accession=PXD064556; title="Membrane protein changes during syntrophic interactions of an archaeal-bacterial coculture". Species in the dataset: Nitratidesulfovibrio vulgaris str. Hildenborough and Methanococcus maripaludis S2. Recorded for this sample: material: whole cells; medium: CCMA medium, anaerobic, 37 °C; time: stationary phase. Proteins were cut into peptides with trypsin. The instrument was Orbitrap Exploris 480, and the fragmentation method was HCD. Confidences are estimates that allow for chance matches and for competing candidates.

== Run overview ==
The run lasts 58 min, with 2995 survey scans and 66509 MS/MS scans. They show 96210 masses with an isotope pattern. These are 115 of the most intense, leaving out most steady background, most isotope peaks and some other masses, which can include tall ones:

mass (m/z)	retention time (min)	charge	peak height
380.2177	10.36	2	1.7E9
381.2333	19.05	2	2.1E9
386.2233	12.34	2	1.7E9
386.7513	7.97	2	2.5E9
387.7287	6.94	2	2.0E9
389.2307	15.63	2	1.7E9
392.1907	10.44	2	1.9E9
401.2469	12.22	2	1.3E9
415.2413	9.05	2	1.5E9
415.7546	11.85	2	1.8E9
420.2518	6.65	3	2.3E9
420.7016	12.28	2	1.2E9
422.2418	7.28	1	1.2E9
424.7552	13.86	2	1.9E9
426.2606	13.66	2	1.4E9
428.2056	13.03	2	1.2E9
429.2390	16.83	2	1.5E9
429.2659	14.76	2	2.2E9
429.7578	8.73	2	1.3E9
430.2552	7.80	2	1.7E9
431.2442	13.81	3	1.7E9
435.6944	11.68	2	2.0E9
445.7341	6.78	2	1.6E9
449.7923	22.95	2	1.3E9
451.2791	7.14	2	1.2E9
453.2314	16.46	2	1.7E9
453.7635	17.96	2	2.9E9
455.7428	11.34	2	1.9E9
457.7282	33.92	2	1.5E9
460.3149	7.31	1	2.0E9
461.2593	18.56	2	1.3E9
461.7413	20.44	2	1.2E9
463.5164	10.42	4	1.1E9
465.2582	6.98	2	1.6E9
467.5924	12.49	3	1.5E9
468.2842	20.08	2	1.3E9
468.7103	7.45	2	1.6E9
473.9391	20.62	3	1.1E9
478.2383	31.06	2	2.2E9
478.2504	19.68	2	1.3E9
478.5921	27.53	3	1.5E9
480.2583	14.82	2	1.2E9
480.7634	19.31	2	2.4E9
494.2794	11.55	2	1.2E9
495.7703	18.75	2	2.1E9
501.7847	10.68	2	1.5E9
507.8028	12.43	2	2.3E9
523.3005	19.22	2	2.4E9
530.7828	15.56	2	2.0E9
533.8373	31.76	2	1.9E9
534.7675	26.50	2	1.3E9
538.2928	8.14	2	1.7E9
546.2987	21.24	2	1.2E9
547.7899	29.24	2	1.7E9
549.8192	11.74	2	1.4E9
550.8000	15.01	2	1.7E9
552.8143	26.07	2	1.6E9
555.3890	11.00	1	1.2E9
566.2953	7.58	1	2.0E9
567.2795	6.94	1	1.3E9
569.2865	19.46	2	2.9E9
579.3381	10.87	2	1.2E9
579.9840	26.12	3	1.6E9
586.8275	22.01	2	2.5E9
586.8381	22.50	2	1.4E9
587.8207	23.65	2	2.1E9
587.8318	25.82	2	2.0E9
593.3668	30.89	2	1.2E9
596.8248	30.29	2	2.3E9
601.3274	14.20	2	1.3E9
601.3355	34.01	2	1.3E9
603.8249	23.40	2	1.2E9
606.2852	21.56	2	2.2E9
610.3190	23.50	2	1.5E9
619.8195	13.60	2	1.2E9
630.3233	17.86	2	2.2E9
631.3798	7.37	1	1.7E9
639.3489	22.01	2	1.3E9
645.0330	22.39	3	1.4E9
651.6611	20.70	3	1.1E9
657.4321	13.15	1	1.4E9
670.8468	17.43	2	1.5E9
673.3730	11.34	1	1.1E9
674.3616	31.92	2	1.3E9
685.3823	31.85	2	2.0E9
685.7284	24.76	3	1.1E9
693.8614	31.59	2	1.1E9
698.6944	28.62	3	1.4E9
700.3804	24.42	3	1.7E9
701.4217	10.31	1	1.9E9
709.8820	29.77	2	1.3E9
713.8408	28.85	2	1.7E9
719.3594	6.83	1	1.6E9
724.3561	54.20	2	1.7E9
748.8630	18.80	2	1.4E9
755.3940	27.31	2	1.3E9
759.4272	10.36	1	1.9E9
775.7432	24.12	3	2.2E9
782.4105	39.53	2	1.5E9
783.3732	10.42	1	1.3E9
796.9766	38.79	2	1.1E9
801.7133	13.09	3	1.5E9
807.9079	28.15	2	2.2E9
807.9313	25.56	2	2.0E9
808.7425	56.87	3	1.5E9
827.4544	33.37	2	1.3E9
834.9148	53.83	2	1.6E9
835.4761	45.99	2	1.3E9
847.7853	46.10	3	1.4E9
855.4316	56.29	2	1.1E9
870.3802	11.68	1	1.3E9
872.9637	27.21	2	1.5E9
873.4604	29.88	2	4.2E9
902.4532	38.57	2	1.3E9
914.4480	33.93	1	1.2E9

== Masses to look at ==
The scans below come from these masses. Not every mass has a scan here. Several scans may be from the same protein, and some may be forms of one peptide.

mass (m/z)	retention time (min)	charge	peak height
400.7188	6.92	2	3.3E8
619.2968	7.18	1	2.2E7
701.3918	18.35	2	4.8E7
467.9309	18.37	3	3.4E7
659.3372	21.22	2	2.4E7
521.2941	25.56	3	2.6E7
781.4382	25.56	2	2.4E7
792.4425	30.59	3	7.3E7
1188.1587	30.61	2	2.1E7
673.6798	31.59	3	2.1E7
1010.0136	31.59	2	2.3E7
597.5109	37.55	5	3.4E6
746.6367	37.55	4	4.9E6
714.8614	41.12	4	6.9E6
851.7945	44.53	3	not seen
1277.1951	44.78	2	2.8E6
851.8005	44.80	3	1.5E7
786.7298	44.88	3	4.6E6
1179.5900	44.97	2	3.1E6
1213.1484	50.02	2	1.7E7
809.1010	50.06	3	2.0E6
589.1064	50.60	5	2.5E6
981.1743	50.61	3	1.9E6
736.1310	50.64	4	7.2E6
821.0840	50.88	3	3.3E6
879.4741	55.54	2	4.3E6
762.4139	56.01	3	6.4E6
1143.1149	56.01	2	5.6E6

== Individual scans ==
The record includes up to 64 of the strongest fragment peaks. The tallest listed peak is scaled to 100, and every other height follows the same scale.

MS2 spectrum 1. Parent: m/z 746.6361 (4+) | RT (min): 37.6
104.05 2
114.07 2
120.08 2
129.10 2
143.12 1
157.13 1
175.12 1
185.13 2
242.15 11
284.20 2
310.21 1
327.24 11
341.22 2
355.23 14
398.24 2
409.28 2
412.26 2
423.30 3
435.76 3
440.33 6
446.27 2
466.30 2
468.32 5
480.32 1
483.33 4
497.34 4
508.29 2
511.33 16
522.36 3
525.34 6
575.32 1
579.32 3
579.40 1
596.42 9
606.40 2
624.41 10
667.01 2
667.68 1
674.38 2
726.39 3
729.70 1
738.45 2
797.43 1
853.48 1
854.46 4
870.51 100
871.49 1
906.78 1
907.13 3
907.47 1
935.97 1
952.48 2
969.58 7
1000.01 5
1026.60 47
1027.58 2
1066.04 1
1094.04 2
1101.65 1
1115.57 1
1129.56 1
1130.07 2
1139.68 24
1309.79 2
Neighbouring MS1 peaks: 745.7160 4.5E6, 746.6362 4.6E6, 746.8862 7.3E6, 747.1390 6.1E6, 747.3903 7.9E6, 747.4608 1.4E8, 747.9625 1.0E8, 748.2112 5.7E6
Annotation: 175.12 [y1], 508.29 [y4], 579.32 [y5], 726.39 [y6], 797.43 [y7], 1130.07 [y21²⁺], 906.78 [y25³⁺], 952.48 [y26³⁺], 854.46 [b7], 575.32 [b15³⁺], 1000.01 [b18²⁺], 667.01 [b18³⁺], 1094.04 [b20²⁺], 729.70 [b20³⁺], 1129.56 [b21²⁺], 104.05 [imm M], 120.08 [imm F]
Top candidate: KHGFRVEVLGRDELSSMGMGAFASVFR
Match probability: 0.90
Source protein: Probable cytosol aminopeptidase (pepA, Q72F03, Nitratidesulfovibrio vulgaris)
Likely also present: LAGLLGVPVVETVAR [z=2] - 185.13 [b2], 242.15 [b3], 355.23 [b4], 446.27 [y4], 468.32 [b5], 525.34 [b6], 624.41 [b7], 674.38 [y6], 870.51 [y8], 969.58 [y9], 1026.60 [y10], 1139.68 [y11], 1309.79 [y13]

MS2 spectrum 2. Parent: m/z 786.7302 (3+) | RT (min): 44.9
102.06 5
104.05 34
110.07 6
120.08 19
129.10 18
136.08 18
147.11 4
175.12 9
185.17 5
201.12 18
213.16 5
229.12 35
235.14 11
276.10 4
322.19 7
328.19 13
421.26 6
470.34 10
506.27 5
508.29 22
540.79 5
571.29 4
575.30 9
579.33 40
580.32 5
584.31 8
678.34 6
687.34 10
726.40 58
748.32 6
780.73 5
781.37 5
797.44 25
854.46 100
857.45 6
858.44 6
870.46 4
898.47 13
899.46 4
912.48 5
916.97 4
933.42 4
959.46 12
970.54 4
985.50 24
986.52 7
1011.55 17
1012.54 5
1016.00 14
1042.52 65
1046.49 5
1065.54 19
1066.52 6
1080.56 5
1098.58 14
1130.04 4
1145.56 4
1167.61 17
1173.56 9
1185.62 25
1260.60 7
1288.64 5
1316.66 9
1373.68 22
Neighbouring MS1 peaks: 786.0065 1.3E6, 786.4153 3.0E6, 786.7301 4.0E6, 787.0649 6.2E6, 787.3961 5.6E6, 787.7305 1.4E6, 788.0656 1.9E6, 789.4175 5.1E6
Compared with scan 1, the neutral mass is about 625.35 Da lighter. Recurring here: that scan's y1, y4, y5, y6, y7 and y21²⁺. Moved by the same mass, divided by the ion's charge: scan 1's b18²⁺ to 687.34 (b13²⁺ here), b20²⁺ to 781.37 (b15²⁺ here).
Annotation: 175.12 [y1], 322.19 [y2], 421.26 [y3], 508.29 [y4], 579.33 [y5], 726.40 [y6], 797.44 [y7], 854.46 [y8], 985.50 [y9], 1042.52 [y10], 1173.56 [y11], 1260.60 [y12], 959.46 [y18²⁺], 1016.00 [y19²⁺], 1065.54 [y20²⁺], 1130.04 [y21²⁺], 229.12 [b2], 328.19 [b3], 898.47 [b8], 1011.55 [b9], 506.27 [b9²⁺], 1098.58 [b10], 1185.62 [b11], 1316.66 [b12], 1373.68 [b13], 687.34 [b13²⁺], 781.37 [b15²⁺], 540.79 [b10-H2O²⁺], 1167.61 [b11-H2O], 584.31 [b11-H2O²⁺], 678.34 [b13-H2O²⁺], 201.12 [a2], 780.73 [prec-H2O³⁺], 185.17 [internal-VL-CO], 213.16 [internal-VL], 276.10 [internal-SMG], 102.06 [imm E], 104.05 [imm M], 120.08 [imm F]
Top candidate: VEVLGRDELSSMGMGAFASVFR
Match probability: 0.99
Source protein: Probable cytosol aminopeptidase (pepA, Q72F03, Nitratidesulfovibrio vulgaris)

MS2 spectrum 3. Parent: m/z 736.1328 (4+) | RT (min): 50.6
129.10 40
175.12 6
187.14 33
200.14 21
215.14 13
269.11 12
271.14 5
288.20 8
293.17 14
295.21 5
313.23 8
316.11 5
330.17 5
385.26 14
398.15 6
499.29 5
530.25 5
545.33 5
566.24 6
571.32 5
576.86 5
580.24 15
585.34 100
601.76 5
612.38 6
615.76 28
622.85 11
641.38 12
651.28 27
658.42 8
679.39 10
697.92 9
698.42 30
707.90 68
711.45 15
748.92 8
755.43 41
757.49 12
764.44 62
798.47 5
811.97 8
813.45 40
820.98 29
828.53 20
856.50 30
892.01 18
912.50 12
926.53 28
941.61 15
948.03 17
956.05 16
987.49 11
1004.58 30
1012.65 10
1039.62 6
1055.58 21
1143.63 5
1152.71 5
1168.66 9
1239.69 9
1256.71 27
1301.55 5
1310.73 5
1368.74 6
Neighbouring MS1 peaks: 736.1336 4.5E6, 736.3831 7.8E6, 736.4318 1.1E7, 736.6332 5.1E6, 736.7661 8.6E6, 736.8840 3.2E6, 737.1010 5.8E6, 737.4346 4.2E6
Annotation: 175.12 [y1], 385.26 [y3], 622.85 [y11²⁺], 679.39 [y12²⁺], 707.90 [y13²⁺], 764.44 [y14²⁺], 820.98 [y15²⁺], 856.50 [y16²⁺], 956.05 [y19²⁺], 269.11 [b2], 398.15 [b3], 580.24 [b11²⁺], 615.76 [b12²⁺], 1301.55 [b13], 651.28 [b13²⁺], 755.43 [y14-H2O²⁺], 811.97 [y15-H2O²⁺], 271.14 [internal-AGAA]
Top candidate: MHEMKGDMAGAAAILGLFAALGERDLPR
Match probability: 0.90
Source protein: Probable cytosol aminopeptidase (pepA, Q72F03, Nitratidesulfovibrio vulgaris)
Likely also present: AKLADLVKEALELDIPAELR [z=3] - 200.14 [b2], 288.20 [y2], 313.23 [b3], 499.29 [b5], 585.34 [y5], 612.38 [b6], 698.42 [y6], 711.45 [b7], 813.45 [y7], 926.53 [y8], 1039.62 [b10], 1055.58 [y9], 1152.71 [b11], 1168.66 [y10], 1368.74 [y12]

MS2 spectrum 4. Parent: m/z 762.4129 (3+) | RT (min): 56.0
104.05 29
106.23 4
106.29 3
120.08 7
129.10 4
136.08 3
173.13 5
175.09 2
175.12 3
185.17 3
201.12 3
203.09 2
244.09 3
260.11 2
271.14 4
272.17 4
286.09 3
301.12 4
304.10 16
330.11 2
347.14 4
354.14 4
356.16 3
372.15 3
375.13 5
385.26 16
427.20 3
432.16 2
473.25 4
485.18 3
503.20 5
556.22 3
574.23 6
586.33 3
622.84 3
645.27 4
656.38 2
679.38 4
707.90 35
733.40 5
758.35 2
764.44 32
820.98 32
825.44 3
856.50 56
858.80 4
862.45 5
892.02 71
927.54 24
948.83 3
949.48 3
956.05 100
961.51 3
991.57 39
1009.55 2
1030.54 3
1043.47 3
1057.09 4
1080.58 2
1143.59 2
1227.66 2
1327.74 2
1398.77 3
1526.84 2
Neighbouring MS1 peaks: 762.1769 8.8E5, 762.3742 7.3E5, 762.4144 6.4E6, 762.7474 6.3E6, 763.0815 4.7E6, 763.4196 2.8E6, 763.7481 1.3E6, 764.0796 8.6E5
Compared with scan 3, the neutral mass is about 656.29 Da lighter. The peaks in common include scan 3's y3, y11²⁺, y12²⁺, y13²⁺, y14²⁺, y15²⁺, y16²⁺ and y19²⁺. Shifted by that mass: that scan's b13 to 645.27 (b8 here).
Annotation: 175.12 [y1], 272.17 [y2], 385.26 [y3], 622.84 [y11²⁺], 679.38 [y12²⁺], 707.90 [y13²⁺], 764.44 [y14²⁺], 820.98 [y15²⁺], 856.50 [y16²⁺], 892.02 [y17²⁺], 927.54 [y18²⁺], 956.05 [y19²⁺], 991.57 [y20²⁺], 1057.09 [y21²⁺], 304.10 [b3], 375.13 [b4], 432.16 [b5], 503.20 [b6], 574.23 [b7], 645.27 [b8], 758.35 [b9], 1009.55 [y9-NH3], 1080.58 [y10-NH3], 1227.66 [y11-NH3], 286.09 [b3-H2O], 485.18 [b6-H2O], 556.22 [b7-H2O], 347.14 [a4], 175.09 [internal-MA-CO], 203.09 [internal-MA], 260.11 [internal-MAG], 271.14 [internal-AGAA], 104.05 [imm M], 120.08 [imm F]
Top candidate: GDMAGAAAILGLFAALGERDLPR
Match probability: 0.99
Source protein: Probable cytosol aminopeptidase (pepA, Q72F03, Nitratidesulfovibrio vulgaris)

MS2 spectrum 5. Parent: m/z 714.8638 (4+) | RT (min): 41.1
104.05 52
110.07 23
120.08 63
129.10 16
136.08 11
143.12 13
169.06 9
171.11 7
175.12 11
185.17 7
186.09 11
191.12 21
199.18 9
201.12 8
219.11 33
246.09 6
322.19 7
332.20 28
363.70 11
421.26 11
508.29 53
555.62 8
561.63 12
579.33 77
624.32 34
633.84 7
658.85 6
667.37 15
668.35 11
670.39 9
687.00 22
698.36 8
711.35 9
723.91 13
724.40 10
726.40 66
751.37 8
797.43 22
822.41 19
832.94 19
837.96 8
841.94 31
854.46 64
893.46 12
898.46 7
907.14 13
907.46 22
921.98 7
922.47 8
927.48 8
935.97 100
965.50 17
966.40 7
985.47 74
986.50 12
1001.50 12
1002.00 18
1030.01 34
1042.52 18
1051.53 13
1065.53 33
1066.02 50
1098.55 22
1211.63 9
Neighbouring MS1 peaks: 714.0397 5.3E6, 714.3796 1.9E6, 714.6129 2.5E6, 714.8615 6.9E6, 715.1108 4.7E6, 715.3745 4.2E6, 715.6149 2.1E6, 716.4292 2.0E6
Annotation: 175.12 [y1], 322.19 [y2], 421.26 [y3], 508.29 [y4], 579.33 [y5], 726.40 [y6], 363.70 [y6²⁺], 797.43 [y7], 854.46 [y8], 1042.52 [y10], 633.84 [b11²⁺], 698.36 [b12²⁺], 841.94 [b15²⁺], 561.63 [b15³⁺], 907.46 [b16²⁺], 935.97 [b17²⁺], 624.32 [b17³⁺], 1030.01 [b19²⁺], 687.00 [b19³⁺], 1065.53 [b20²⁺], 832.94 [b15-H2O²⁺], 898.46 [b16-H2O²⁺], 143.12 [internal-LG-CO], 171.11 [internal-LG], 191.12 [internal-AF-CO], 201.12 [internal-LS], 219.11 [internal-AF], 246.09 [internal-GMG], 104.05 [imm M], 110.07 [imm H], 120.08 [imm F], 1066.02 [b20²⁺ M+1]
Top candidate: HGFRVEVLGRDELSSMGMGAFASVFR as its M+1 isotope
Match probability: 0.99
Source protein: Probable cytosol aminopeptidase (pepA, Q72F03, Nitratidesulfovibrio vulgaris)

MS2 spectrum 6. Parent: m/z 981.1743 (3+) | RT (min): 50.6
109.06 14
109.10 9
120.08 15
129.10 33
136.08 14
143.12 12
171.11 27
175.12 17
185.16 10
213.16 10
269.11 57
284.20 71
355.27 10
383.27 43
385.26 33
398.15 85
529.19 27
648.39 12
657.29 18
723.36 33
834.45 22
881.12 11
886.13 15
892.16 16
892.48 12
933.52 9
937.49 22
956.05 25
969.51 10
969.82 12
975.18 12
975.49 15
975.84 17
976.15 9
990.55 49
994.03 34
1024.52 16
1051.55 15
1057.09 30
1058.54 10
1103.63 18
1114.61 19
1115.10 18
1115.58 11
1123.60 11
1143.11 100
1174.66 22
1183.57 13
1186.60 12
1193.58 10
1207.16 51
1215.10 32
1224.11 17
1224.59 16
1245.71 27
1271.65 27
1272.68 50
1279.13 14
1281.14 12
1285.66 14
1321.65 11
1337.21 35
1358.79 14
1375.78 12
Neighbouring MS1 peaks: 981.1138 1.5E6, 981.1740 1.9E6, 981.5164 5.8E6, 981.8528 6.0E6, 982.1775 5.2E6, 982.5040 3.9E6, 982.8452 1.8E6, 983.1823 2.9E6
The same neutral mass as scan 3, at another charge and at about the same time. The peaks in common include that scan's b2, b3, y1, y3 and y19²⁺.
Annotation: 175.12 [y1], 385.26 [y3], 956.05 [y19²⁺], 1057.09 [y21²⁺], 1143.11 [y23²⁺], 1207.16 [y24²⁺], 1272.68 [y25²⁺], 1337.21 [y26²⁺], 937.49 [y27³⁺], 269.11 [b2], 398.15 [b3], 529.19 [b4], 657.29 [b5], 1279.13 [b25²⁺], 975.18 [prec-H2O³⁺], 975.49 [prec-NH3³⁺], 143.12 [internal-LG-CO], 171.11 [internal-LG], 284.20 [internal-ILG], 120.08 [imm F]
Top candidate: MHEMKGDMAGAAAILGLFAALGERDLPR
Match probability: 0.90
Source protein: Probable cytosol aminopeptidase (pepA, Q72F03, Nitratidesulfovibrio vulgaris)

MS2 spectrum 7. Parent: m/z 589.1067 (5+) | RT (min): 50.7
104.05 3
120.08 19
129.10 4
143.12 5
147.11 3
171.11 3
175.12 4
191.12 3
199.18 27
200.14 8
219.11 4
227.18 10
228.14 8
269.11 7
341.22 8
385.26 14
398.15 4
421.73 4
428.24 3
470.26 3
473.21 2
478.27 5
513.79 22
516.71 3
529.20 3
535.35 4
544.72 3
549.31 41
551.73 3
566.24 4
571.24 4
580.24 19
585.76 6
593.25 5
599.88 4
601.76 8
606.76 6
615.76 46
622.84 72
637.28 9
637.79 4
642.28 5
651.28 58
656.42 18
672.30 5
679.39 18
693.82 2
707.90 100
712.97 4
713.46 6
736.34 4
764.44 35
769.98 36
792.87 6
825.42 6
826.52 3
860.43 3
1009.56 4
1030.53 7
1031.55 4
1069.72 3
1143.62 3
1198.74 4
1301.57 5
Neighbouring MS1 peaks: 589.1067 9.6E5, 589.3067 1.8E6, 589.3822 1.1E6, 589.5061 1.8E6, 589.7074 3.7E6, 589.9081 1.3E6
Same neutral mass as scan 6, in a different charge state and at about the same time. Recurring here: scan 6's b2, b3, b4, y1 and y3.
Annotation: 175.12 [y1], 385.26 [y3], 421.73 [y7²⁺], 478.27 [y8²⁺], 513.79 [y9²⁺], 549.31 [y10²⁺], 622.84 [y11²⁺], 679.39 [y12²⁺], 707.90 [y13²⁺], 764.44 [y14²⁺], 269.11 [b2], 398.15 [b3], 529.20 [b4], 544.72 [b10²⁺], 580.24 [b11²⁺], 615.76 [b12²⁺], 1301.57 [b13], 651.28 [b13²⁺], 792.87 [b16²⁺], 825.42 [y7-NH3], 1009.56 [y9-NH3], 571.24 [b11-H2O²⁺], 606.76 [b12-H2O²⁺], 642.28 [b13-H2O²⁺], 143.12 [internal-LG-CO], 171.11 [internal-LG], 191.12 [internal-FA-CO], 199.18 [internal-IL-CO], 219.11 [internal-FA], 227.18 [internal-IL], 104.05 [imm M], 120.08 [imm F]
Top candidate: MHEMKGDMAGAAAILGLFAALGERDLPR
Match probability: 0.99
Source protein: Probable cytosol aminopeptidase (pepA, Q72F03, Nitratidesulfovibrio vulgaris)

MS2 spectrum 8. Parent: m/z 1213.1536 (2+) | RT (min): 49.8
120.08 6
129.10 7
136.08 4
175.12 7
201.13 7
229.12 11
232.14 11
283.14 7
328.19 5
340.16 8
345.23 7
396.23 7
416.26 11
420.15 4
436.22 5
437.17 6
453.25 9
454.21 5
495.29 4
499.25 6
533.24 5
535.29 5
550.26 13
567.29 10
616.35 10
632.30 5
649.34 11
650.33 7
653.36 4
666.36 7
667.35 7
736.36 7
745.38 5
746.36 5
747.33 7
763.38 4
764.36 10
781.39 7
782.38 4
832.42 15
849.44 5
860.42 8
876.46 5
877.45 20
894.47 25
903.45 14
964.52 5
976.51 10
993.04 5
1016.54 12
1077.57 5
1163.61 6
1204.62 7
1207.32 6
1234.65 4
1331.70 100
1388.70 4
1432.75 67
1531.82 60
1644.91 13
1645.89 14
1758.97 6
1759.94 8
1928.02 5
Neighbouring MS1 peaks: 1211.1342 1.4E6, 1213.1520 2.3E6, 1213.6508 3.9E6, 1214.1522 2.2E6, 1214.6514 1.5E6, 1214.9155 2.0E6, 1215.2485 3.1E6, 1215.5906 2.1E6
Annotation: 175.12 [y1], 232.14 [y2], 345.23 [y3], 416.26 [y4], 616.35 [y6], 745.38 [y7], 832.42 [y8], 903.45 [y9], 1016.54 [y10], 1163.61 [y11], 1234.65 [y12], 1331.70 [y13], 666.36 [y13²⁺], 1432.75 [y14], 1531.82 [y15], 1644.91 [y16], 1758.97 [y17], 229.12 [b2], 328.19 [b3], 499.25 [b5], 667.35 [b7], 781.39 [b8], 894.47 [b9], 649.34 [b7-H2O], 763.38 [b8-H2O], 764.36 [b8-NH3], 876.46 [b9-H2O], 877.45 [b9-NH3], 976.51 [b10-NH3], 1077.57 [b11-NH3], 201.13 [a2], 1204.62 [prec-NH3²⁺], 283.14 [internal-PAN], 340.16 [internal-NGPA], 396.23 [internal-PANI], 495.29 [internal-PANIV], 120.08 [imm F]
Top candidate: DLVNGPANIVTPAFLASEAEALGR
Match probability: 0.99
Source protein: Probable cytosol aminopeptidase (pepA, Q72F03, Nitratidesulfovibrio vulgaris)

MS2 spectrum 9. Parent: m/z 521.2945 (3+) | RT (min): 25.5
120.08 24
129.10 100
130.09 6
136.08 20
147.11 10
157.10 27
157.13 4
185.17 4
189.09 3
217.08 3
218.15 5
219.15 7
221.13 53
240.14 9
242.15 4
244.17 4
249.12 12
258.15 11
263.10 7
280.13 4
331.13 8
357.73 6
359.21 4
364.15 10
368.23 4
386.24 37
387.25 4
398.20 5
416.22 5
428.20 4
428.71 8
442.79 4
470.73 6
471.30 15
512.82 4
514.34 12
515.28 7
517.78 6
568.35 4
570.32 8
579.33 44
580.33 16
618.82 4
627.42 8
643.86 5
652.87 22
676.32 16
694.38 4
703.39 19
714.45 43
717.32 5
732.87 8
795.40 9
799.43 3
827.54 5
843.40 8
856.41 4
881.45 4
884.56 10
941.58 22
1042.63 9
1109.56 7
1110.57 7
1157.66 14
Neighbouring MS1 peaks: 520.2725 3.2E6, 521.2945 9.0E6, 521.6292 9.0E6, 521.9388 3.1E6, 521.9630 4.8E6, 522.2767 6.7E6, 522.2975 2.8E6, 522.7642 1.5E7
Annotation: 147.11 [y1], 218.15 [y2], 386.24 [y4], 514.34 [y5], 627.42 [y6], 714.45 [y7], 357.73 [y7²⁺], 827.54 [y8], 884.56 [y9], 442.79 [y9²⁺], 941.58 [y10], 471.30 [y10²⁺], 1042.63 [y11], 1157.66 [y12], 579.33 [y12²⁺], 652.87 [y13²⁺], 703.39 [y14²⁺], 157.10 [b2], 258.15 [b3], 130.09 [y1-NH3], 368.23 [y4-H2O], 570.32 [y12-H2O²⁺], 643.86 [y13-H2O²⁺], 694.38 [y14-H2O²⁺], 240.14 [b3-H2O], 717.32 [b8-H2O], 129.10 [a2], 189.09 [internal-DT-CO], 217.08 [internal-DT], 221.13 [internal-TF-CO], 249.12 [internal-TF], 263.10 [internal-FD], 331.13 [internal-DTGG], 364.15 [internal-TFD], 120.08 [imm F]
Top candidate: GVTFDTGGISLKPAAK
Match probability: 0.99
Source protein: Probable cytosol aminopeptidase (pepA, Q72F03, Nitratidesulfovibrio vulgaris)

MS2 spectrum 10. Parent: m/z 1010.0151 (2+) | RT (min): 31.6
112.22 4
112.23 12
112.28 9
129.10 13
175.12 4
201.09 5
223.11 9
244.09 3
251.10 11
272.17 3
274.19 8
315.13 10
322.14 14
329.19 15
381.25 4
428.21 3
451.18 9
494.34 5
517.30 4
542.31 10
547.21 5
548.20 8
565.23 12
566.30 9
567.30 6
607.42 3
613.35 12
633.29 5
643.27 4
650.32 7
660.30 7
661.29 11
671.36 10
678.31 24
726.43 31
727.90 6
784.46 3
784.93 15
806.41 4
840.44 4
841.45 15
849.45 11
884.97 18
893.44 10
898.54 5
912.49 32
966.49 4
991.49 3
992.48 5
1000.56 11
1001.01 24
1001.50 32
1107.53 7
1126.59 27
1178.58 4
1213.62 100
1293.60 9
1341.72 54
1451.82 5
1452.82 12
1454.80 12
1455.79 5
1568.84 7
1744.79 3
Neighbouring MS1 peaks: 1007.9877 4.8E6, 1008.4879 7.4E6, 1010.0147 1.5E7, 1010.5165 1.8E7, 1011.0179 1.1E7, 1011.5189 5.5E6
Annotation: 175.12 [y1], 272.17 [y2], 329.19 [y3], 542.31 [y5], 613.35 [y6], 726.43 [y7], 841.45 [y8], 912.49 [y9], 1126.59 [y11], 1213.62 [y12], 1341.72 [y13], 671.36 [y13²⁺], 1454.80 [y14], 727.90 [y14²⁺], 1568.84 [y15], 784.93 [y15²⁺], 849.45 [y16²⁺], 884.97 [y17²⁺], 966.49 [y18²⁺], 251.10 [b2], 322.14 [b3], 451.18 [b4], 565.23 [b5], 678.31 [b6], 806.41 [b7], 893.44 [b8], 1107.53 [b10], 1178.58 [b11], 1293.60 [b12], 840.44 [y16-H2O²⁺], 547.21 [b5-H2O], 548.20 [b5-NH3], 660.30 [b6-H2O], 661.29 [b6-NH3], 223.11 [a2], 650.32 [a6], 1001.01 [prec-H2O²⁺], 1001.50 [prec-NH3²⁺], 201.09 [internal-AE], 244.09 [internal-EN], 315.13 [internal-AEN], 428.21 [internal-AENL]
Top candidate: SYAENLKSDVADLANVGPR
Match probability: 0.99
Source protein: Probable cytosol aminopeptidase (pepA, Q72F03, Nitratidesulfovibrio vulgaris)

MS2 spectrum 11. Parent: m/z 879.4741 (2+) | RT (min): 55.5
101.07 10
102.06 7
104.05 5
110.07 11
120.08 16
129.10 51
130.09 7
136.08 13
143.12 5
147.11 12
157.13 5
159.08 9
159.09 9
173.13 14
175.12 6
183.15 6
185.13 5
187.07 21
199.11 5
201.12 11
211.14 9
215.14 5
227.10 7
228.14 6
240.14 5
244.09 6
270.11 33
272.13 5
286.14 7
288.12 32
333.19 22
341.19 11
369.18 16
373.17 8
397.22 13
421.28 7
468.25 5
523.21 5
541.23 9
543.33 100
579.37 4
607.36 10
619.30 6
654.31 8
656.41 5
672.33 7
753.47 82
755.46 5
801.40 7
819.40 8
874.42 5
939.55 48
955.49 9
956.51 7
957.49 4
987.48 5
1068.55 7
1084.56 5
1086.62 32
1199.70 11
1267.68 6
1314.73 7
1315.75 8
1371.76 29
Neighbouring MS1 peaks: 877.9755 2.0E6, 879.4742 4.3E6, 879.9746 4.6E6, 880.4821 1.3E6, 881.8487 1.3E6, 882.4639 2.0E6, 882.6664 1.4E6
Annotation: 147.11 [y1], 333.19 [y2], 543.33 [y4], 656.41 [y5], 753.47 [y6], 939.55 [y7], 1086.62 [y8], 1199.70 [y9], 1314.73 [y10], 1371.76 [y11], 187.07 [b2], 288.12 [b3], 672.33 [b7], 819.40 [b8], 129.10 [y1-H2O], 130.09 [y1-NH3], 270.11 [b3-H2O], 369.18 [b4-H2O], 541.23 [b6-H2O], 654.31 [b7-H2O], 159.08 [a2], 173.13 [internal-TV-CO], 183.15 [internal-PL-CO], 201.12 [internal-TV], 211.14 [internal-PL], 272.13 [internal-VGD], 286.14 [internal-GDL], 373.17 [internal-TVGD], 397.22 [internal-WPL], 421.28 [internal-PLPL], 607.36 [internal-PLPLW], 102.06 [imm E], 120.08 [imm F], 159.09 [imm W]
Top candidate: GETVGDLFWPLPLWK
Match probability: 0.99
Source protein: Probable cytosol aminopeptidase (pepA, Q72F03, Nitratidesulfovibrio vulgaris)

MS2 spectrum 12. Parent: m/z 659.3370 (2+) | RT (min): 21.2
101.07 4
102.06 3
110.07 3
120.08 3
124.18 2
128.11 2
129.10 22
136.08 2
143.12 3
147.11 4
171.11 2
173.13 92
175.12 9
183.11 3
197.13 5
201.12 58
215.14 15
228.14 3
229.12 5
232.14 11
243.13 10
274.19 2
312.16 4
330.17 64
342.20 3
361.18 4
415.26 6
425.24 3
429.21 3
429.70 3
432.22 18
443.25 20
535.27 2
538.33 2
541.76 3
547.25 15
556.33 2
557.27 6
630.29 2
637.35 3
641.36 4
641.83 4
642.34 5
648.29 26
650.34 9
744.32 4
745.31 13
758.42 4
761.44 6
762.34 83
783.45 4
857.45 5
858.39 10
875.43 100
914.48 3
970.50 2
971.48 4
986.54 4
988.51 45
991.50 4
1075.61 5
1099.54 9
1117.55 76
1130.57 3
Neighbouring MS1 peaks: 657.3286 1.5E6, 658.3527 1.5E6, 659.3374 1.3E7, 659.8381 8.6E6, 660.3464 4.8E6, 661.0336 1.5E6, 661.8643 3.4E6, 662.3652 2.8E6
Annotation: 175.12 [y1], 232.14 [y2], 361.18 [y3], 432.22 [y4], 547.25 [y5], 648.29 [y6], 762.34 [y7], 875.43 [y8], 988.51 [y9], 1117.55 [y10], 201.12 [b2], 330.17 [b3], 443.25 [b4], 556.33 [b5], 630.29 [y6-H2O], 745.31 [y7-NH3], 858.39 [y8-NH3], 429.21 [y8-H2O²⁺], 429.70 [y8-NH3²⁺], 970.50 [y9-H2O], 971.48 [y9-NH3], 1099.54 [y10-H2O], 183.11 [b2-H2O], 312.16 [b3-H2O], 425.24 [b4-H2O], 538.33 [b5-H2O], 173.13 [a2], 415.26 [a4], 215.14 [internal-EI-CO], 228.14 [internal-LN], 229.12 [internal-VE], 243.13 [internal-EI], 342.20 [internal-VEI], 102.06 [imm E]
Top candidate: TVEILNTDAEGR
Match probability: 0.99
Source protein: Probable cytosol aminopeptidase (pepA, Q72F03, Nitratidesulfovibrio vulgaris)

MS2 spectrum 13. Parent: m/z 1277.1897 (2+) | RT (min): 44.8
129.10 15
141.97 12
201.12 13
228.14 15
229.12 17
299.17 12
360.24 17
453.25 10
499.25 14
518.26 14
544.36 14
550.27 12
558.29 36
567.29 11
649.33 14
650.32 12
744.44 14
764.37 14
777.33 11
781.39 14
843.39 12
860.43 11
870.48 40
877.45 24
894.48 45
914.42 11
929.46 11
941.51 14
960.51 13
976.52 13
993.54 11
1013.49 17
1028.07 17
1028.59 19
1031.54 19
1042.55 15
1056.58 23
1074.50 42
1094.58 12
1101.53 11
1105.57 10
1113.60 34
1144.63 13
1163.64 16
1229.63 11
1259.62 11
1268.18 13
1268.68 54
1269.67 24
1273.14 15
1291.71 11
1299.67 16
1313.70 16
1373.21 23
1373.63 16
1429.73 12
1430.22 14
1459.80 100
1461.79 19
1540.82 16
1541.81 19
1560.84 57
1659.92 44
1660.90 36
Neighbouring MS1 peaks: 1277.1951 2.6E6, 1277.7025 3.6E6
Compared with scan 8, this peptide measures about 128.07 Da heavier. The peaks in common include scan 8's b2, b5, b8 and b9. Shifted by that mass: scan 8's y6 to 744.44 (y7 here), y8 to 960.51 (y9 here), y9 to 1031.54 (y10 here), y10 to 1144.63 (y11 here), y11 to 1291.71 (y12 here).
Annotation: 360.24 [y3], 544.36 [y5], 744.44 [y7], 960.51 [y9], 1031.54 [y10], 1144.63 [y11], 1291.71 [y12], 1459.80 [y14], 1560.84 [y15], 1659.92 [y16], 1028.07 [y20²⁺], 1056.58 [y21²⁺], 1113.60 [y22²⁺], 229.12 [b2], 499.25 [b5], 781.39 [b8], 894.48 [b9], 993.54 [b10], 1094.58 [b11], 129.10 [y1-H2O], 649.33 [b7-H2O], 650.32 [b7-NH3], 764.37 [b8-NH3], 877.45 [b9-NH3], 976.52 [b10-NH3], 201.12 [a2], 1268.18 [prec-H2O²⁺], 1268.68 [prec-NH3²⁺], 228.14 [internal-NI], 299.17 [internal-ANI]
Top candidate: DLVNGPANIVTPAFLASEAEALGRK
Match probability: 0.99
Source protein: Probable cytosol aminopeptidase (pepA, Q72F03, Nitratidesulfovibrio vulgaris)

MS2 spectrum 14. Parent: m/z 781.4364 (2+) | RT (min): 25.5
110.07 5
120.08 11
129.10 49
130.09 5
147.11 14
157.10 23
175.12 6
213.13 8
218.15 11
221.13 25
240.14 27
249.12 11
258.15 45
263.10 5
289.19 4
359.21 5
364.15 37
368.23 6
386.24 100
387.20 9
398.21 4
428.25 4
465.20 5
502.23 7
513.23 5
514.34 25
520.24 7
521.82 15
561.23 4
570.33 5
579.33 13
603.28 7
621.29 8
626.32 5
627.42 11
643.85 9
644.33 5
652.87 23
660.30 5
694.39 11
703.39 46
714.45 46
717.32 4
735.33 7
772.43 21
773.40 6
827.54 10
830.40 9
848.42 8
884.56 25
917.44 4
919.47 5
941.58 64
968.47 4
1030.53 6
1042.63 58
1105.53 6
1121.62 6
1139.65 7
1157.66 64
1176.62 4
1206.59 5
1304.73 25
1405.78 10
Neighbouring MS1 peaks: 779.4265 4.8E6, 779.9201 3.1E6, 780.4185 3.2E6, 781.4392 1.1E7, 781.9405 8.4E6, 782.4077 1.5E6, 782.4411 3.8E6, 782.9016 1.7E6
Same neutral mass as scan 9, in a different charge state and at about the same time. Recurring here: that scan's y8, y9, y10, y11, y12, y12²⁺, y13²⁺ and y14²⁺.
Annotation: 147.11 [y1], 218.15 [y2], 289.19 [y3], 386.24 [y4], 514.34 [y5], 627.42 [y6], 714.45 [y7], 827.54 [y8], 884.56 [y9], 941.58 [y10], 1042.63 [y11], 521.82 [y11²⁺], 1157.66 [y12], 579.33 [y12²⁺], 1304.73 [y13], 652.87 [y13²⁺], 1405.78 [y14], 703.39 [y14²⁺], 157.10 [b2], 258.15 [b3], 520.24 [b5], 621.29 [b6], 735.33 [b8], 848.42 [b9], 130.09 [y1-NH3], 368.23 [y4-H2O], 1139.65 [y12-H2O], 570.33 [y12-H2O²⁺], 694.39 [y14-H2O²⁺], 240.14 [b3-H2O], 387.20 [b4-H2O], 502.23 [b5-H2O], 603.28 [b6-H2O], 660.30 [b7-H2O], 717.32 [b8-H2O], 830.40 [b9-H2O], 917.44 [b10-H2O], 1030.53 [b11-H2O], 129.10 [a2], 772.43 [prec-H2O²⁺], 221.13 [internal-TF-CO], 249.12 [internal-TF], 263.10 [internal-FD], 364.15 [internal-TFD], 465.20 [internal-TFDT], 120.08 [imm F]
Top candidate: GVTFDTGGISLKPAAK
Match probability: 0.99
Source protein: Probable cytosol aminopeptidase (pepA, Q72F03, Nitratidesulfovibrio vulgaris)

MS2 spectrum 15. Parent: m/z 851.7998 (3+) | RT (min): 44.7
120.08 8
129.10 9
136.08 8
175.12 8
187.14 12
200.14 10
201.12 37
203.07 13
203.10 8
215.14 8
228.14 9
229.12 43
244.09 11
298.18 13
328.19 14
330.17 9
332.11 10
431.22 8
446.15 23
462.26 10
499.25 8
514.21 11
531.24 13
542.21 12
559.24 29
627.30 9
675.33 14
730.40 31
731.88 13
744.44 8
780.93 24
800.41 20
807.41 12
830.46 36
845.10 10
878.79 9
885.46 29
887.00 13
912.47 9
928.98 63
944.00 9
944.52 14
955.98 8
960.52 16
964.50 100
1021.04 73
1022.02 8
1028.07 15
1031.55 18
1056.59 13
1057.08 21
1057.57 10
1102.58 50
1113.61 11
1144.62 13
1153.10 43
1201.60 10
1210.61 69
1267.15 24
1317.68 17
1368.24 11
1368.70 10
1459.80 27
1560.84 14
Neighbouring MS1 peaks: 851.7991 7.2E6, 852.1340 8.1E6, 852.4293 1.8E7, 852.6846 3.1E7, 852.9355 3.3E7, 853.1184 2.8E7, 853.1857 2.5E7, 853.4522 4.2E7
Same neutral mass as scan 13, at another charge and at about the same time. Recurring here: that scan's y9, y10, y11, y14, y15, y20²⁺, y21²⁺ and y22²⁺.
Annotation: 744.44 [y7], 960.52 [y9], 1031.55 [y10], 1144.62 [y11], 1459.80 [y14], 730.40 [y14²⁺], 1560.84 [y15], 780.93 [y15²⁺], 830.46 [y16²⁺], 887.00 [y17²⁺], 1028.07 [y20²⁺], 1056.59 [y21²⁺], 1113.61 [y22²⁺], 229.12 [b2], 328.19 [b3], 499.25 [b5], 129.10 [y1-H2O], 201.12 [a2], 298.18 [internal-VTP], 120.08 [imm F], 1057.08 [y21²⁺ M+1]
Top candidate: DLVNGPANIVTPAFLASEAEALGRK
Match probability: 0.99
Source protein: Probable cytosol aminopeptidase (pepA, Q72F03, Nitratidesulfovibrio vulgaris)
Likely also present: SDENLLTTLDTYLASGIHIGTQQKTEDMRR [z=4] - 203.07 [b2], 332.11 [b3], 446.15 [b4], 462.26 [y3], 559.24 [b5]

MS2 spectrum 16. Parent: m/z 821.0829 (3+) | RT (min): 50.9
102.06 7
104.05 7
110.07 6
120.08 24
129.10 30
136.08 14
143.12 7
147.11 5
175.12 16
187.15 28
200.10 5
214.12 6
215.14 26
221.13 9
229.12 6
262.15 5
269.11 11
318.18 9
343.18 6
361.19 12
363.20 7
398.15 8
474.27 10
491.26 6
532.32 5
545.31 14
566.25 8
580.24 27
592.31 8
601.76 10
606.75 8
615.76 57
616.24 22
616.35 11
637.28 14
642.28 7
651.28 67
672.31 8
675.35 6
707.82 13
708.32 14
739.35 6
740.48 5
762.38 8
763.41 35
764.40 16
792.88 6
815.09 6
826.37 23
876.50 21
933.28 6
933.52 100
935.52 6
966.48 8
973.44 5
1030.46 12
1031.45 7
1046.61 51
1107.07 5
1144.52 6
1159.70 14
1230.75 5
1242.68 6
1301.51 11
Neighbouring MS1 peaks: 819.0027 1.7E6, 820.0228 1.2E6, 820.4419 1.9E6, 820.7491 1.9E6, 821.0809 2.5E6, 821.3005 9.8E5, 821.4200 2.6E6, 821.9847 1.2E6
Annotation: 175.12 [y1], 361.19 [y3], 474.27 [y4], 545.31 [y5], 616.35 [y6], 763.41 [y7], 876.50 [y8], 933.52 [y9], 1046.61 [y10], 1159.70 [y11], 1230.75 [y12], 269.11 [b2], 398.15 [b3], 580.24 [b11²⁺], 615.76 [b12²⁺], 651.28 [b13²⁺], 707.82 [b14²⁺], 792.88 [b16²⁺], 606.75 [b12-H2O²⁺], 642.28 [b13-H2O²⁺], 200.10 [internal-AGA], 214.12 [internal-AAA], 318.18 [internal-GLF], 102.06 [imm E], 104.05 [imm M], 110.07 [imm H], 120.08 [imm F], 708.32 [b14²⁺ M+1]
Top candidate: MHEMKGDMAGAAAILGLFAALGER as its M+1 isotope
Match probability: 0.99
Source protein: Probable cytosol aminopeptidase (pepA, Q72F03, Nitratidesulfovibrio vulgaris)

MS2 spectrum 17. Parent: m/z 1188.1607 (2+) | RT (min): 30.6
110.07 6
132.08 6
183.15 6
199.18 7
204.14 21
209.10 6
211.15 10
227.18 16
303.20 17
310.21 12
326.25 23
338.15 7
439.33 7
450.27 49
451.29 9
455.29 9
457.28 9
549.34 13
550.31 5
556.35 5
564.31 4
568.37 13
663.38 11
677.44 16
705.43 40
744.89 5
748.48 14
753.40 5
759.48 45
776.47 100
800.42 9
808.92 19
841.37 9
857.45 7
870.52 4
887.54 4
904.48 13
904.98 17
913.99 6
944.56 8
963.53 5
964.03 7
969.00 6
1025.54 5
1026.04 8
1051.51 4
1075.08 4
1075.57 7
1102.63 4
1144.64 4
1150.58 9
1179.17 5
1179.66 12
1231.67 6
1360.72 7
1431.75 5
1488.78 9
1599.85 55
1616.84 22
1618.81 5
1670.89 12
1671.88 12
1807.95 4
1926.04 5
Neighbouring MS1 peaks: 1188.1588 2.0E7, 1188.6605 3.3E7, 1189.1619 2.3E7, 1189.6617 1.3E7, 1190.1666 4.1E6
Annotation: 204.14 [y2], 303.20 [y3], 450.27 [y4], 549.34 [y5], 759.48 [y7], 887.54 [y8], 1144.64 [y10], 1431.75 [y13], 1599.85 [y15], 800.42 [y15²⁺], 1670.89 [y16], 1807.95 [y17], 904.48 [y17²⁺], 969.00 [y18²⁺], 1025.54 [y19²⁺], 1075.08 [y20²⁺], 227.18 [b2], 326.25 [b3], 439.33 [b4], 568.37 [b5], 705.43 [b6], 776.47 [b7], 944.56 [b9], 1102.63 [b11], 1231.67 [b12], 1360.72 [b13], 1488.78 [b14], 744.89 [b14²⁺], 1616.84 [b15], 808.92 [b15²⁺], 857.45 [b16²⁺], 913.99 [b17²⁺], 1926.04 [b18], 963.53 [b18²⁺], 870.52 [y8-NH3], 199.18 [a2], 677.44 [a6], 748.48 [a7], 183.15 [internal-PL-CO], 209.10 [internal-HA], 211.15 [internal-PL], 310.21 [internal-PLV], 338.15 [internal-EHA], 455.29 [internal-IVIE], 457.28 [internal-PLVF], 556.35 [internal-PLVFV], 110.07 [imm H], 904.98 [y17²⁺ M+1], 964.03 [b18²⁺ M+1], 1026.04 [y19²⁺ M+1], 1075.57 [y20²⁺ M+1]
Top candidate: LIVIEHAPAGTEEQQPLVFVGK
Match probability: 0.99
Source protein: Probable cytosol aminopeptidase (pepA, Q72F03, Nitratidesulfovibrio vulgaris)

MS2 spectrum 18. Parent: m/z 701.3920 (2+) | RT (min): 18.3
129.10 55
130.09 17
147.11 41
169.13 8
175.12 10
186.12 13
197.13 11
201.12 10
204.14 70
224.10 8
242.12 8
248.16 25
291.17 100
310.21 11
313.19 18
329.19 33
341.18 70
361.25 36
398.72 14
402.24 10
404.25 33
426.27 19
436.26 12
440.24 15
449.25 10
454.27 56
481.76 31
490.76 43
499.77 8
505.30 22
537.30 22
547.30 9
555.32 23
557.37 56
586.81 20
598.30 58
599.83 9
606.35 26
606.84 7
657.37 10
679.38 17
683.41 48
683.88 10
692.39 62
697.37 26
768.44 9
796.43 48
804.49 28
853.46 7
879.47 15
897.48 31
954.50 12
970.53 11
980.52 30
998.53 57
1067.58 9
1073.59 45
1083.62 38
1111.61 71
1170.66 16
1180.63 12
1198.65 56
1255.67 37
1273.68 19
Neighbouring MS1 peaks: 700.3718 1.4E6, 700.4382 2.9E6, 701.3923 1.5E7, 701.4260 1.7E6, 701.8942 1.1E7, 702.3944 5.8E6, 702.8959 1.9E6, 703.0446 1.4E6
Annotation: 147.11 [y1], 204.14 [y2], 291.17 [y3], 404.25 [y4], 505.30 [y5], 606.35 [y6], 804.49 [y8], 1073.59 [y11], 537.30 [y11²⁺], 329.19 [b3], 598.30 [b6], 697.37 [b7], 796.43 [b8], 398.72 [b8²⁺], 897.48 [b9], 449.25 [b9²⁺], 998.53 [b10], 499.77 [b10²⁺], 1111.61 [b11], 1198.65 [b12], 1255.67 [b13], 129.10 [y1-H2O], 130.09 [y1-NH3], 186.12 [y2-H2O], 606.84 [y12-NH3²⁺], 879.47 [b9-H2O], 440.24 [b9-H2O²⁺], 980.52 [b10-H2O], 490.76 [b10-H2O²⁺], 547.30 [b11-H2O²⁺], 1180.63 [b12-H2O], 768.44 [a8], 970.53 [a10], 1083.62 [a11], 692.39 [prec-H2O²⁺], 201.12 [internal-VT]
Top candidate: ATRPGDVVTTLSGK
Match probability: 0.99
Source protein: Probable cytosol aminopeptidase (pepA, Q72F03, Nitratidesulfovibrio vulgaris)

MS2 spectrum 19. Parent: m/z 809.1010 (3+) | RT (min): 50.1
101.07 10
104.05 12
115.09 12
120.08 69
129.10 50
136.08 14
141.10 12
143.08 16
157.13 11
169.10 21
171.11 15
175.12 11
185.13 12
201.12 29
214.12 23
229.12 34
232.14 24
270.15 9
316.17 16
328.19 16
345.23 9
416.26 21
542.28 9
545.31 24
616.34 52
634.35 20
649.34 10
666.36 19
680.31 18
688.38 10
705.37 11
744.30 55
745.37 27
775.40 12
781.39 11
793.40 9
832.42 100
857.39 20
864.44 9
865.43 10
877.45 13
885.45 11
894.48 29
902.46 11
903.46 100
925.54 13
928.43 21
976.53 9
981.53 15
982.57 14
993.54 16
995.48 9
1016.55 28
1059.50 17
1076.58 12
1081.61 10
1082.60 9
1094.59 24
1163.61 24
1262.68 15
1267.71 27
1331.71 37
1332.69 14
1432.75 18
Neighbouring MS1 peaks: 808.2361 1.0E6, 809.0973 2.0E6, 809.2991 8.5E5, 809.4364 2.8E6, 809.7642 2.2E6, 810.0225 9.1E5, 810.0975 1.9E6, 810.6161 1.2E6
The same neutral mass as scan 8, in a different charge state and at about the same time. The peaks in common include that scan's y6, y8, y9, y10, y11, y13, y13²⁺ and y14.
Annotation: 175.12 [y1], 232.14 [y2], 345.23 [y3], 416.26 [y4], 545.31 [y5], 616.34 [y6], 832.42 [y8], 903.46 [y9], 1016.55 [y10], 1163.61 [y11], 1331.71 [y13], 666.36 [y13²⁺], 1432.75 [y14], 229.12 [b2], 328.19 [b3], 781.39 [b8], 894.48 [b9], 993.54 [b10], 1094.59 [b11], 1262.68 [b13], 885.45 [y9-H2O], 649.34 [b7-H2O], 877.45 [b9-NH3], 976.53 [b10-NH3], 1076.58 [b11-H2O], 201.12 [a2], 141.10 [internal-PA-CO], 157.13 [internal-LA-CO], 169.10 [internal-PA], 171.11 [internal-LG], 185.13 [internal-LA], 214.12 [internal-VN], 270.15 [internal-TPA], 316.17 [internal-PAF], 120.08 [imm F]
Top candidate: DLVNGPANIVTPAFLASEAEALGR
Match probability: 0.99
Source protein: Probable cytosol aminopeptidase (pepA, Q72F03, Nitratidesulfovibrio vulgaris)

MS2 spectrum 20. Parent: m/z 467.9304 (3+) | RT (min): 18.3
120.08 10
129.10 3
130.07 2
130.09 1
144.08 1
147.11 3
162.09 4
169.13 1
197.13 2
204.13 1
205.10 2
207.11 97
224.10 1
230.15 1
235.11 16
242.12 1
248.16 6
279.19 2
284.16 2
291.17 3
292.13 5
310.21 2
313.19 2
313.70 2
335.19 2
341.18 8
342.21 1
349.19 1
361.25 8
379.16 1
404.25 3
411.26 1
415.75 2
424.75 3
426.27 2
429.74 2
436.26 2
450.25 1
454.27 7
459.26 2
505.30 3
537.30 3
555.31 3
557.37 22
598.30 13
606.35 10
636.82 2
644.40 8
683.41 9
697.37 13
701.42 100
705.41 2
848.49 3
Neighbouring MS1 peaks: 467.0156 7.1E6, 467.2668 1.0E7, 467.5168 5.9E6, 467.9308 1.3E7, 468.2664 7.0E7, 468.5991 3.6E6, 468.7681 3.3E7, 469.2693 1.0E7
Same neutral mass as scan 18, in a different charge state and at about the same time. Recurring here: that scan's b7, y1, y2, y3, y4, y5, y6 and y11²⁺.
Annotation: 147.11 [y1], 204.13 [y2], 291.17 [y3], 404.25 [y4], 505.30 [y5], 606.35 [y6], 705.41 [y7], 537.30 [y11²⁺], 598.30 [b6], 697.37 [b7], 349.19 [b7²⁺], 129.10 [y1-H2O], 130.09 [y1-NH3]
Top candidate: ATRPGDVVTTLSGK
Match probability: 0.90
Source protein: Probable cytosol aminopeptidase (pepA, Q72F03, Nitratidesulfovibrio vulgaris)
Likely also present: SFGSPVITK [z=2] - 235.11 [b2], 248.16 [y2], 292.13 [b3], 361.25 [y3], 379.16 [b4], 557.37 [y5], 644.40 [y6], 701.42 [y7], 848.49 [y8]

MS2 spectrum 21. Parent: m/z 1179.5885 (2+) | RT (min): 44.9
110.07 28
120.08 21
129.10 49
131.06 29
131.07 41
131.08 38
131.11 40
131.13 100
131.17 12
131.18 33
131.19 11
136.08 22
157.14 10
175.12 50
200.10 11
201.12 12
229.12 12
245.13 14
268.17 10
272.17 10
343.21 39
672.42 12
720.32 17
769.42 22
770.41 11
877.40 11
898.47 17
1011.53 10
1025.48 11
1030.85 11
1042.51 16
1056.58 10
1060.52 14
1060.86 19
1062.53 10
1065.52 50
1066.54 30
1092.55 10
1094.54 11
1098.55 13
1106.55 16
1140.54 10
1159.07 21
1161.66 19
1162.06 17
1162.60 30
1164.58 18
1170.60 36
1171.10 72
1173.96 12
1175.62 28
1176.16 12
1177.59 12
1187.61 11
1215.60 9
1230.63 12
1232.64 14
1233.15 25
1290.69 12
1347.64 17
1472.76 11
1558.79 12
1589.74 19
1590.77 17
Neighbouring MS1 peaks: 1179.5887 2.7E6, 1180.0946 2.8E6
Same neutral mass as scan 2, in a different charge state and at about the same time. The peaks in common include that scan's b2, b8, y1, y10 and y20²⁺.
Annotation: 175.12 [y1], 1042.51 [y10], 1347.64 [y13], 1589.74 [y15], 1065.52 [y20²⁺], 229.12 [b2], 769.42 [b7], 898.47 [b8], 1011.53 [b9], 1025.48 [y10-NH3], 201.12 [a2], 1170.60 [prec-H2O²⁺], 120.08 [imm F], 1171.10 [prec-H2O²⁺ M+1]
Top candidate: VEVLGRDELSSMGMGAFASVFR
Match probability: 0.90
Source protein: Probable cytosol aminopeptidase (pepA, Q72F03, Nitratidesulfovibrio vulgaris)

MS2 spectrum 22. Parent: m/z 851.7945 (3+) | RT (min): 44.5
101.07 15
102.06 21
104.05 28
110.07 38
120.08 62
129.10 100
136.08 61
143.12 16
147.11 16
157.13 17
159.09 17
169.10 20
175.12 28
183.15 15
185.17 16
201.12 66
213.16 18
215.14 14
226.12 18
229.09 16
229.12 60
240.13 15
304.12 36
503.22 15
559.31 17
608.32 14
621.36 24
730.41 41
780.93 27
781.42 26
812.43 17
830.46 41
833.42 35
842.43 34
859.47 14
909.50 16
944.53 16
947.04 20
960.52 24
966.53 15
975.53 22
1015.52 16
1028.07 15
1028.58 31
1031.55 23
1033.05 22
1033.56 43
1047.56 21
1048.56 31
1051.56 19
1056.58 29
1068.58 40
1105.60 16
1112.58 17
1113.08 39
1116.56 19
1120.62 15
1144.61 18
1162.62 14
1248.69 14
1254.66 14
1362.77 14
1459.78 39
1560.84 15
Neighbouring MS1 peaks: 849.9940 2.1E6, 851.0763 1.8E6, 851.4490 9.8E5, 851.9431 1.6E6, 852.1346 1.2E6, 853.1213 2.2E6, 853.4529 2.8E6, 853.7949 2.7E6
The same neutral mass as scan 13, in a different charge state and at about the same time. Recurring here: that scan's b2, y9, y10, y14, y15, y20²⁺ and y21²⁺.
Annotation: 147.11 [y1], 960.52 [y9], 1031.55 [y10], 1459.78 [y14], 730.41 [y14²⁺], 1560.84 [y15], 780.93 [y15²⁺], 830.46 [y16²⁺], 1028.07 [y20²⁺], 1056.58 [y21²⁺], 229.12 [b2], 129.10 [y1-H2O], 1047.56 [y21-H2O²⁺], 975.53 [b10-H2O], 201.12 [a2], 226.12 [internal-GPA], 102.06 [imm E], 120.08 [imm F]
Top candidate: DLVNGPANIVTPAFLASEAEALGRK
Match probability: 0.90
Source protein: Probable cytosol aminopeptidase (pepA, Q72F03, Nitratidesulfovibrio vulgaris)

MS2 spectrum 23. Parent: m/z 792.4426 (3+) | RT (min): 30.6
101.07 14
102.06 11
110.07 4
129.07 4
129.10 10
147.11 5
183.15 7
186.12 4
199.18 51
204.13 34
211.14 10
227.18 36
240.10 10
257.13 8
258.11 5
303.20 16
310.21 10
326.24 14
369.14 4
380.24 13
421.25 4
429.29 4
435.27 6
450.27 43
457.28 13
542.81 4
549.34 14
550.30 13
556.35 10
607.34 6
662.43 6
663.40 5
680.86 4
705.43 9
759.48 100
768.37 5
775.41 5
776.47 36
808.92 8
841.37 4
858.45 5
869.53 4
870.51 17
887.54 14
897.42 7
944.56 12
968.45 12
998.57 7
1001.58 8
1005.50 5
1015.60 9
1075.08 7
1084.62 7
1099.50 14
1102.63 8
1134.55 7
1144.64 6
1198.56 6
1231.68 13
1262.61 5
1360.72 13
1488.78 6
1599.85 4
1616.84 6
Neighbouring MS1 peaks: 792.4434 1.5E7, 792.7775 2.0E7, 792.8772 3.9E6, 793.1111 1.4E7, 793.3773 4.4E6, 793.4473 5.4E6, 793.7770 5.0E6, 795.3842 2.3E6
Same neutral mass as scan 17, at another charge and at about the same time. Shared peaks include that scan's y3, y4, y5, y7, y8, y10, y15 and y20²⁺.
Annotation: 147.11 [y1], 204.13 [y2], 303.20 [y3], 450.27 [y4], 549.34 [y5], 662.43 [y6], 759.48 [y7], 380.24 [y7²⁺], 887.54 [y8], 1015.60 [y9], 1144.64 [y10], 1599.85 [y15], 1075.08 [y20²⁺], 227.18 [b2], 326.24 [b3], 705.43 [b6], 776.47 [b7], 944.56 [b9], 1001.58 [b10], 1102.63 [b11], 1231.68 [b12], 1360.72 [b13], 680.86 [b13²⁺], 1488.78 [b14], 1616.84 [b15], 808.92 [b15²⁺], 129.10 [y1-H2O], 186.12 [y2-H2O], 870.51 [y8-NH3], 998.57 [y9-NH3], 1084.62 [b11-H2O], 542.81 [b11-H2O²⁺], 607.34 [b12-H2O²⁺], 199.18 [a2], 129.07 [internal-AG], 183.15 [internal-PL-CO], 211.14 [internal-PL], 240.10 [internal-EQ-H2O], 257.13 [internal-QQ], 258.11 [internal-EQ], 310.21 [internal-PLV], 457.28 [internal-PLVF], 556.35 [internal-PLVFV], 101.07 [imm Q], 102.06 [imm E], 110.07 [imm H]
Top candidate: LIVIEHAPAGTEEQQPLVFVGK
Match probability: 0.99
Source protein: Probable cytosol aminopeptidase (pepA, Q72F03, Nitratidesulfovibrio vulgaris)

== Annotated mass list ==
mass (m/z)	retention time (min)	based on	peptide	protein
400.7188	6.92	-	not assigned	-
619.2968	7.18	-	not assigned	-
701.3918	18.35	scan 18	ATRPGDVVTTLSGK	pepA
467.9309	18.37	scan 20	ATRPGDVVTTLSGK	pepA
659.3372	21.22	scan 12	TVEILNTDAEGR	pepA
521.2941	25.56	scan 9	GVTFDTGGISLKPAAK	pepA
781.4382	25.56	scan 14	GVTFDTGGISLKPAAK	pepA
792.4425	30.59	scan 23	LIVIEHAPAGTEEQQPLVFVGK	pepA
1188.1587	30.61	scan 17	LIVIEHAPAGTEEQQPLVFVGK	pepA
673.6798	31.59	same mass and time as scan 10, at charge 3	SYAENLKSDVADLANVGPR	pepA
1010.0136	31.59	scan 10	SYAENLKSDVADLANVGPR	pepA
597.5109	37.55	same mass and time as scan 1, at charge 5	KHGFRVEVLGRDELSSMGMGAFASVFR	pepA
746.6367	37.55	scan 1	KHGFRVEVLGRDELSSMGMGAFASVFR	pepA
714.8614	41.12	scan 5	HGFRVEVLGRDELSSMGMGAFASVFR as its M+1 isotope	pepA
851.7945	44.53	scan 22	DLVNGPANIVTPAFLASEAEALGRK	pepA
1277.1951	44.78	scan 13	DLVNGPANIVTPAFLASEAEALGRK	pepA
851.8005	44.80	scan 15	DLVNGPANIVTPAFLASEAEALGRK	pepA
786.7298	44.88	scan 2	VEVLGRDELSSMGMGAFASVFR	pepA
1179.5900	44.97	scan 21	VEVLGRDELSSMGMGAFASVFR	pepA
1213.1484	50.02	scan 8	DLVNGPANIVTPAFLASEAEALGR	pepA
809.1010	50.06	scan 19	DLVNGPANIVTPAFLASEAEALGR	pepA
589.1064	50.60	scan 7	MHEMKGDMAGAAAILGLFAALGERDLPR	pepA
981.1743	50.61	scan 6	MHEMKGDMAGAAAILGLFAALGERDLPR	pepA
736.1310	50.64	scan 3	MHEMKGDMAGAAAILGLFAALGERDLPR	pepA
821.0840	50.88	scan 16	MHEMKGDMAGAAAILGLFAALGER as its M+1 isotope	pepA
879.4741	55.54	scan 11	GETVGDLFWPLPLWK	pepA
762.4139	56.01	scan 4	GDMAGAAAILGLFAALGERDLPR	pepA
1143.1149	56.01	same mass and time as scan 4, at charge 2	GDMAGAAAILGLFAALGERDLPR	pepA

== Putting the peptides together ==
- Scans 1, 2, 3, 4, 5, 6, 7, 8, 9, 10, 11, 12, 13, 14, 15, 16, 17, 18, 19, 20, 21, 22 and 23: 14 peptides of Probable cytosol aminopeptidase (pepA, Q72F03, Nitratidesulfovibrio vulgaris). These scans cover residues 192-242, 250-315, 332-357 and 412-445 of its 507 residues.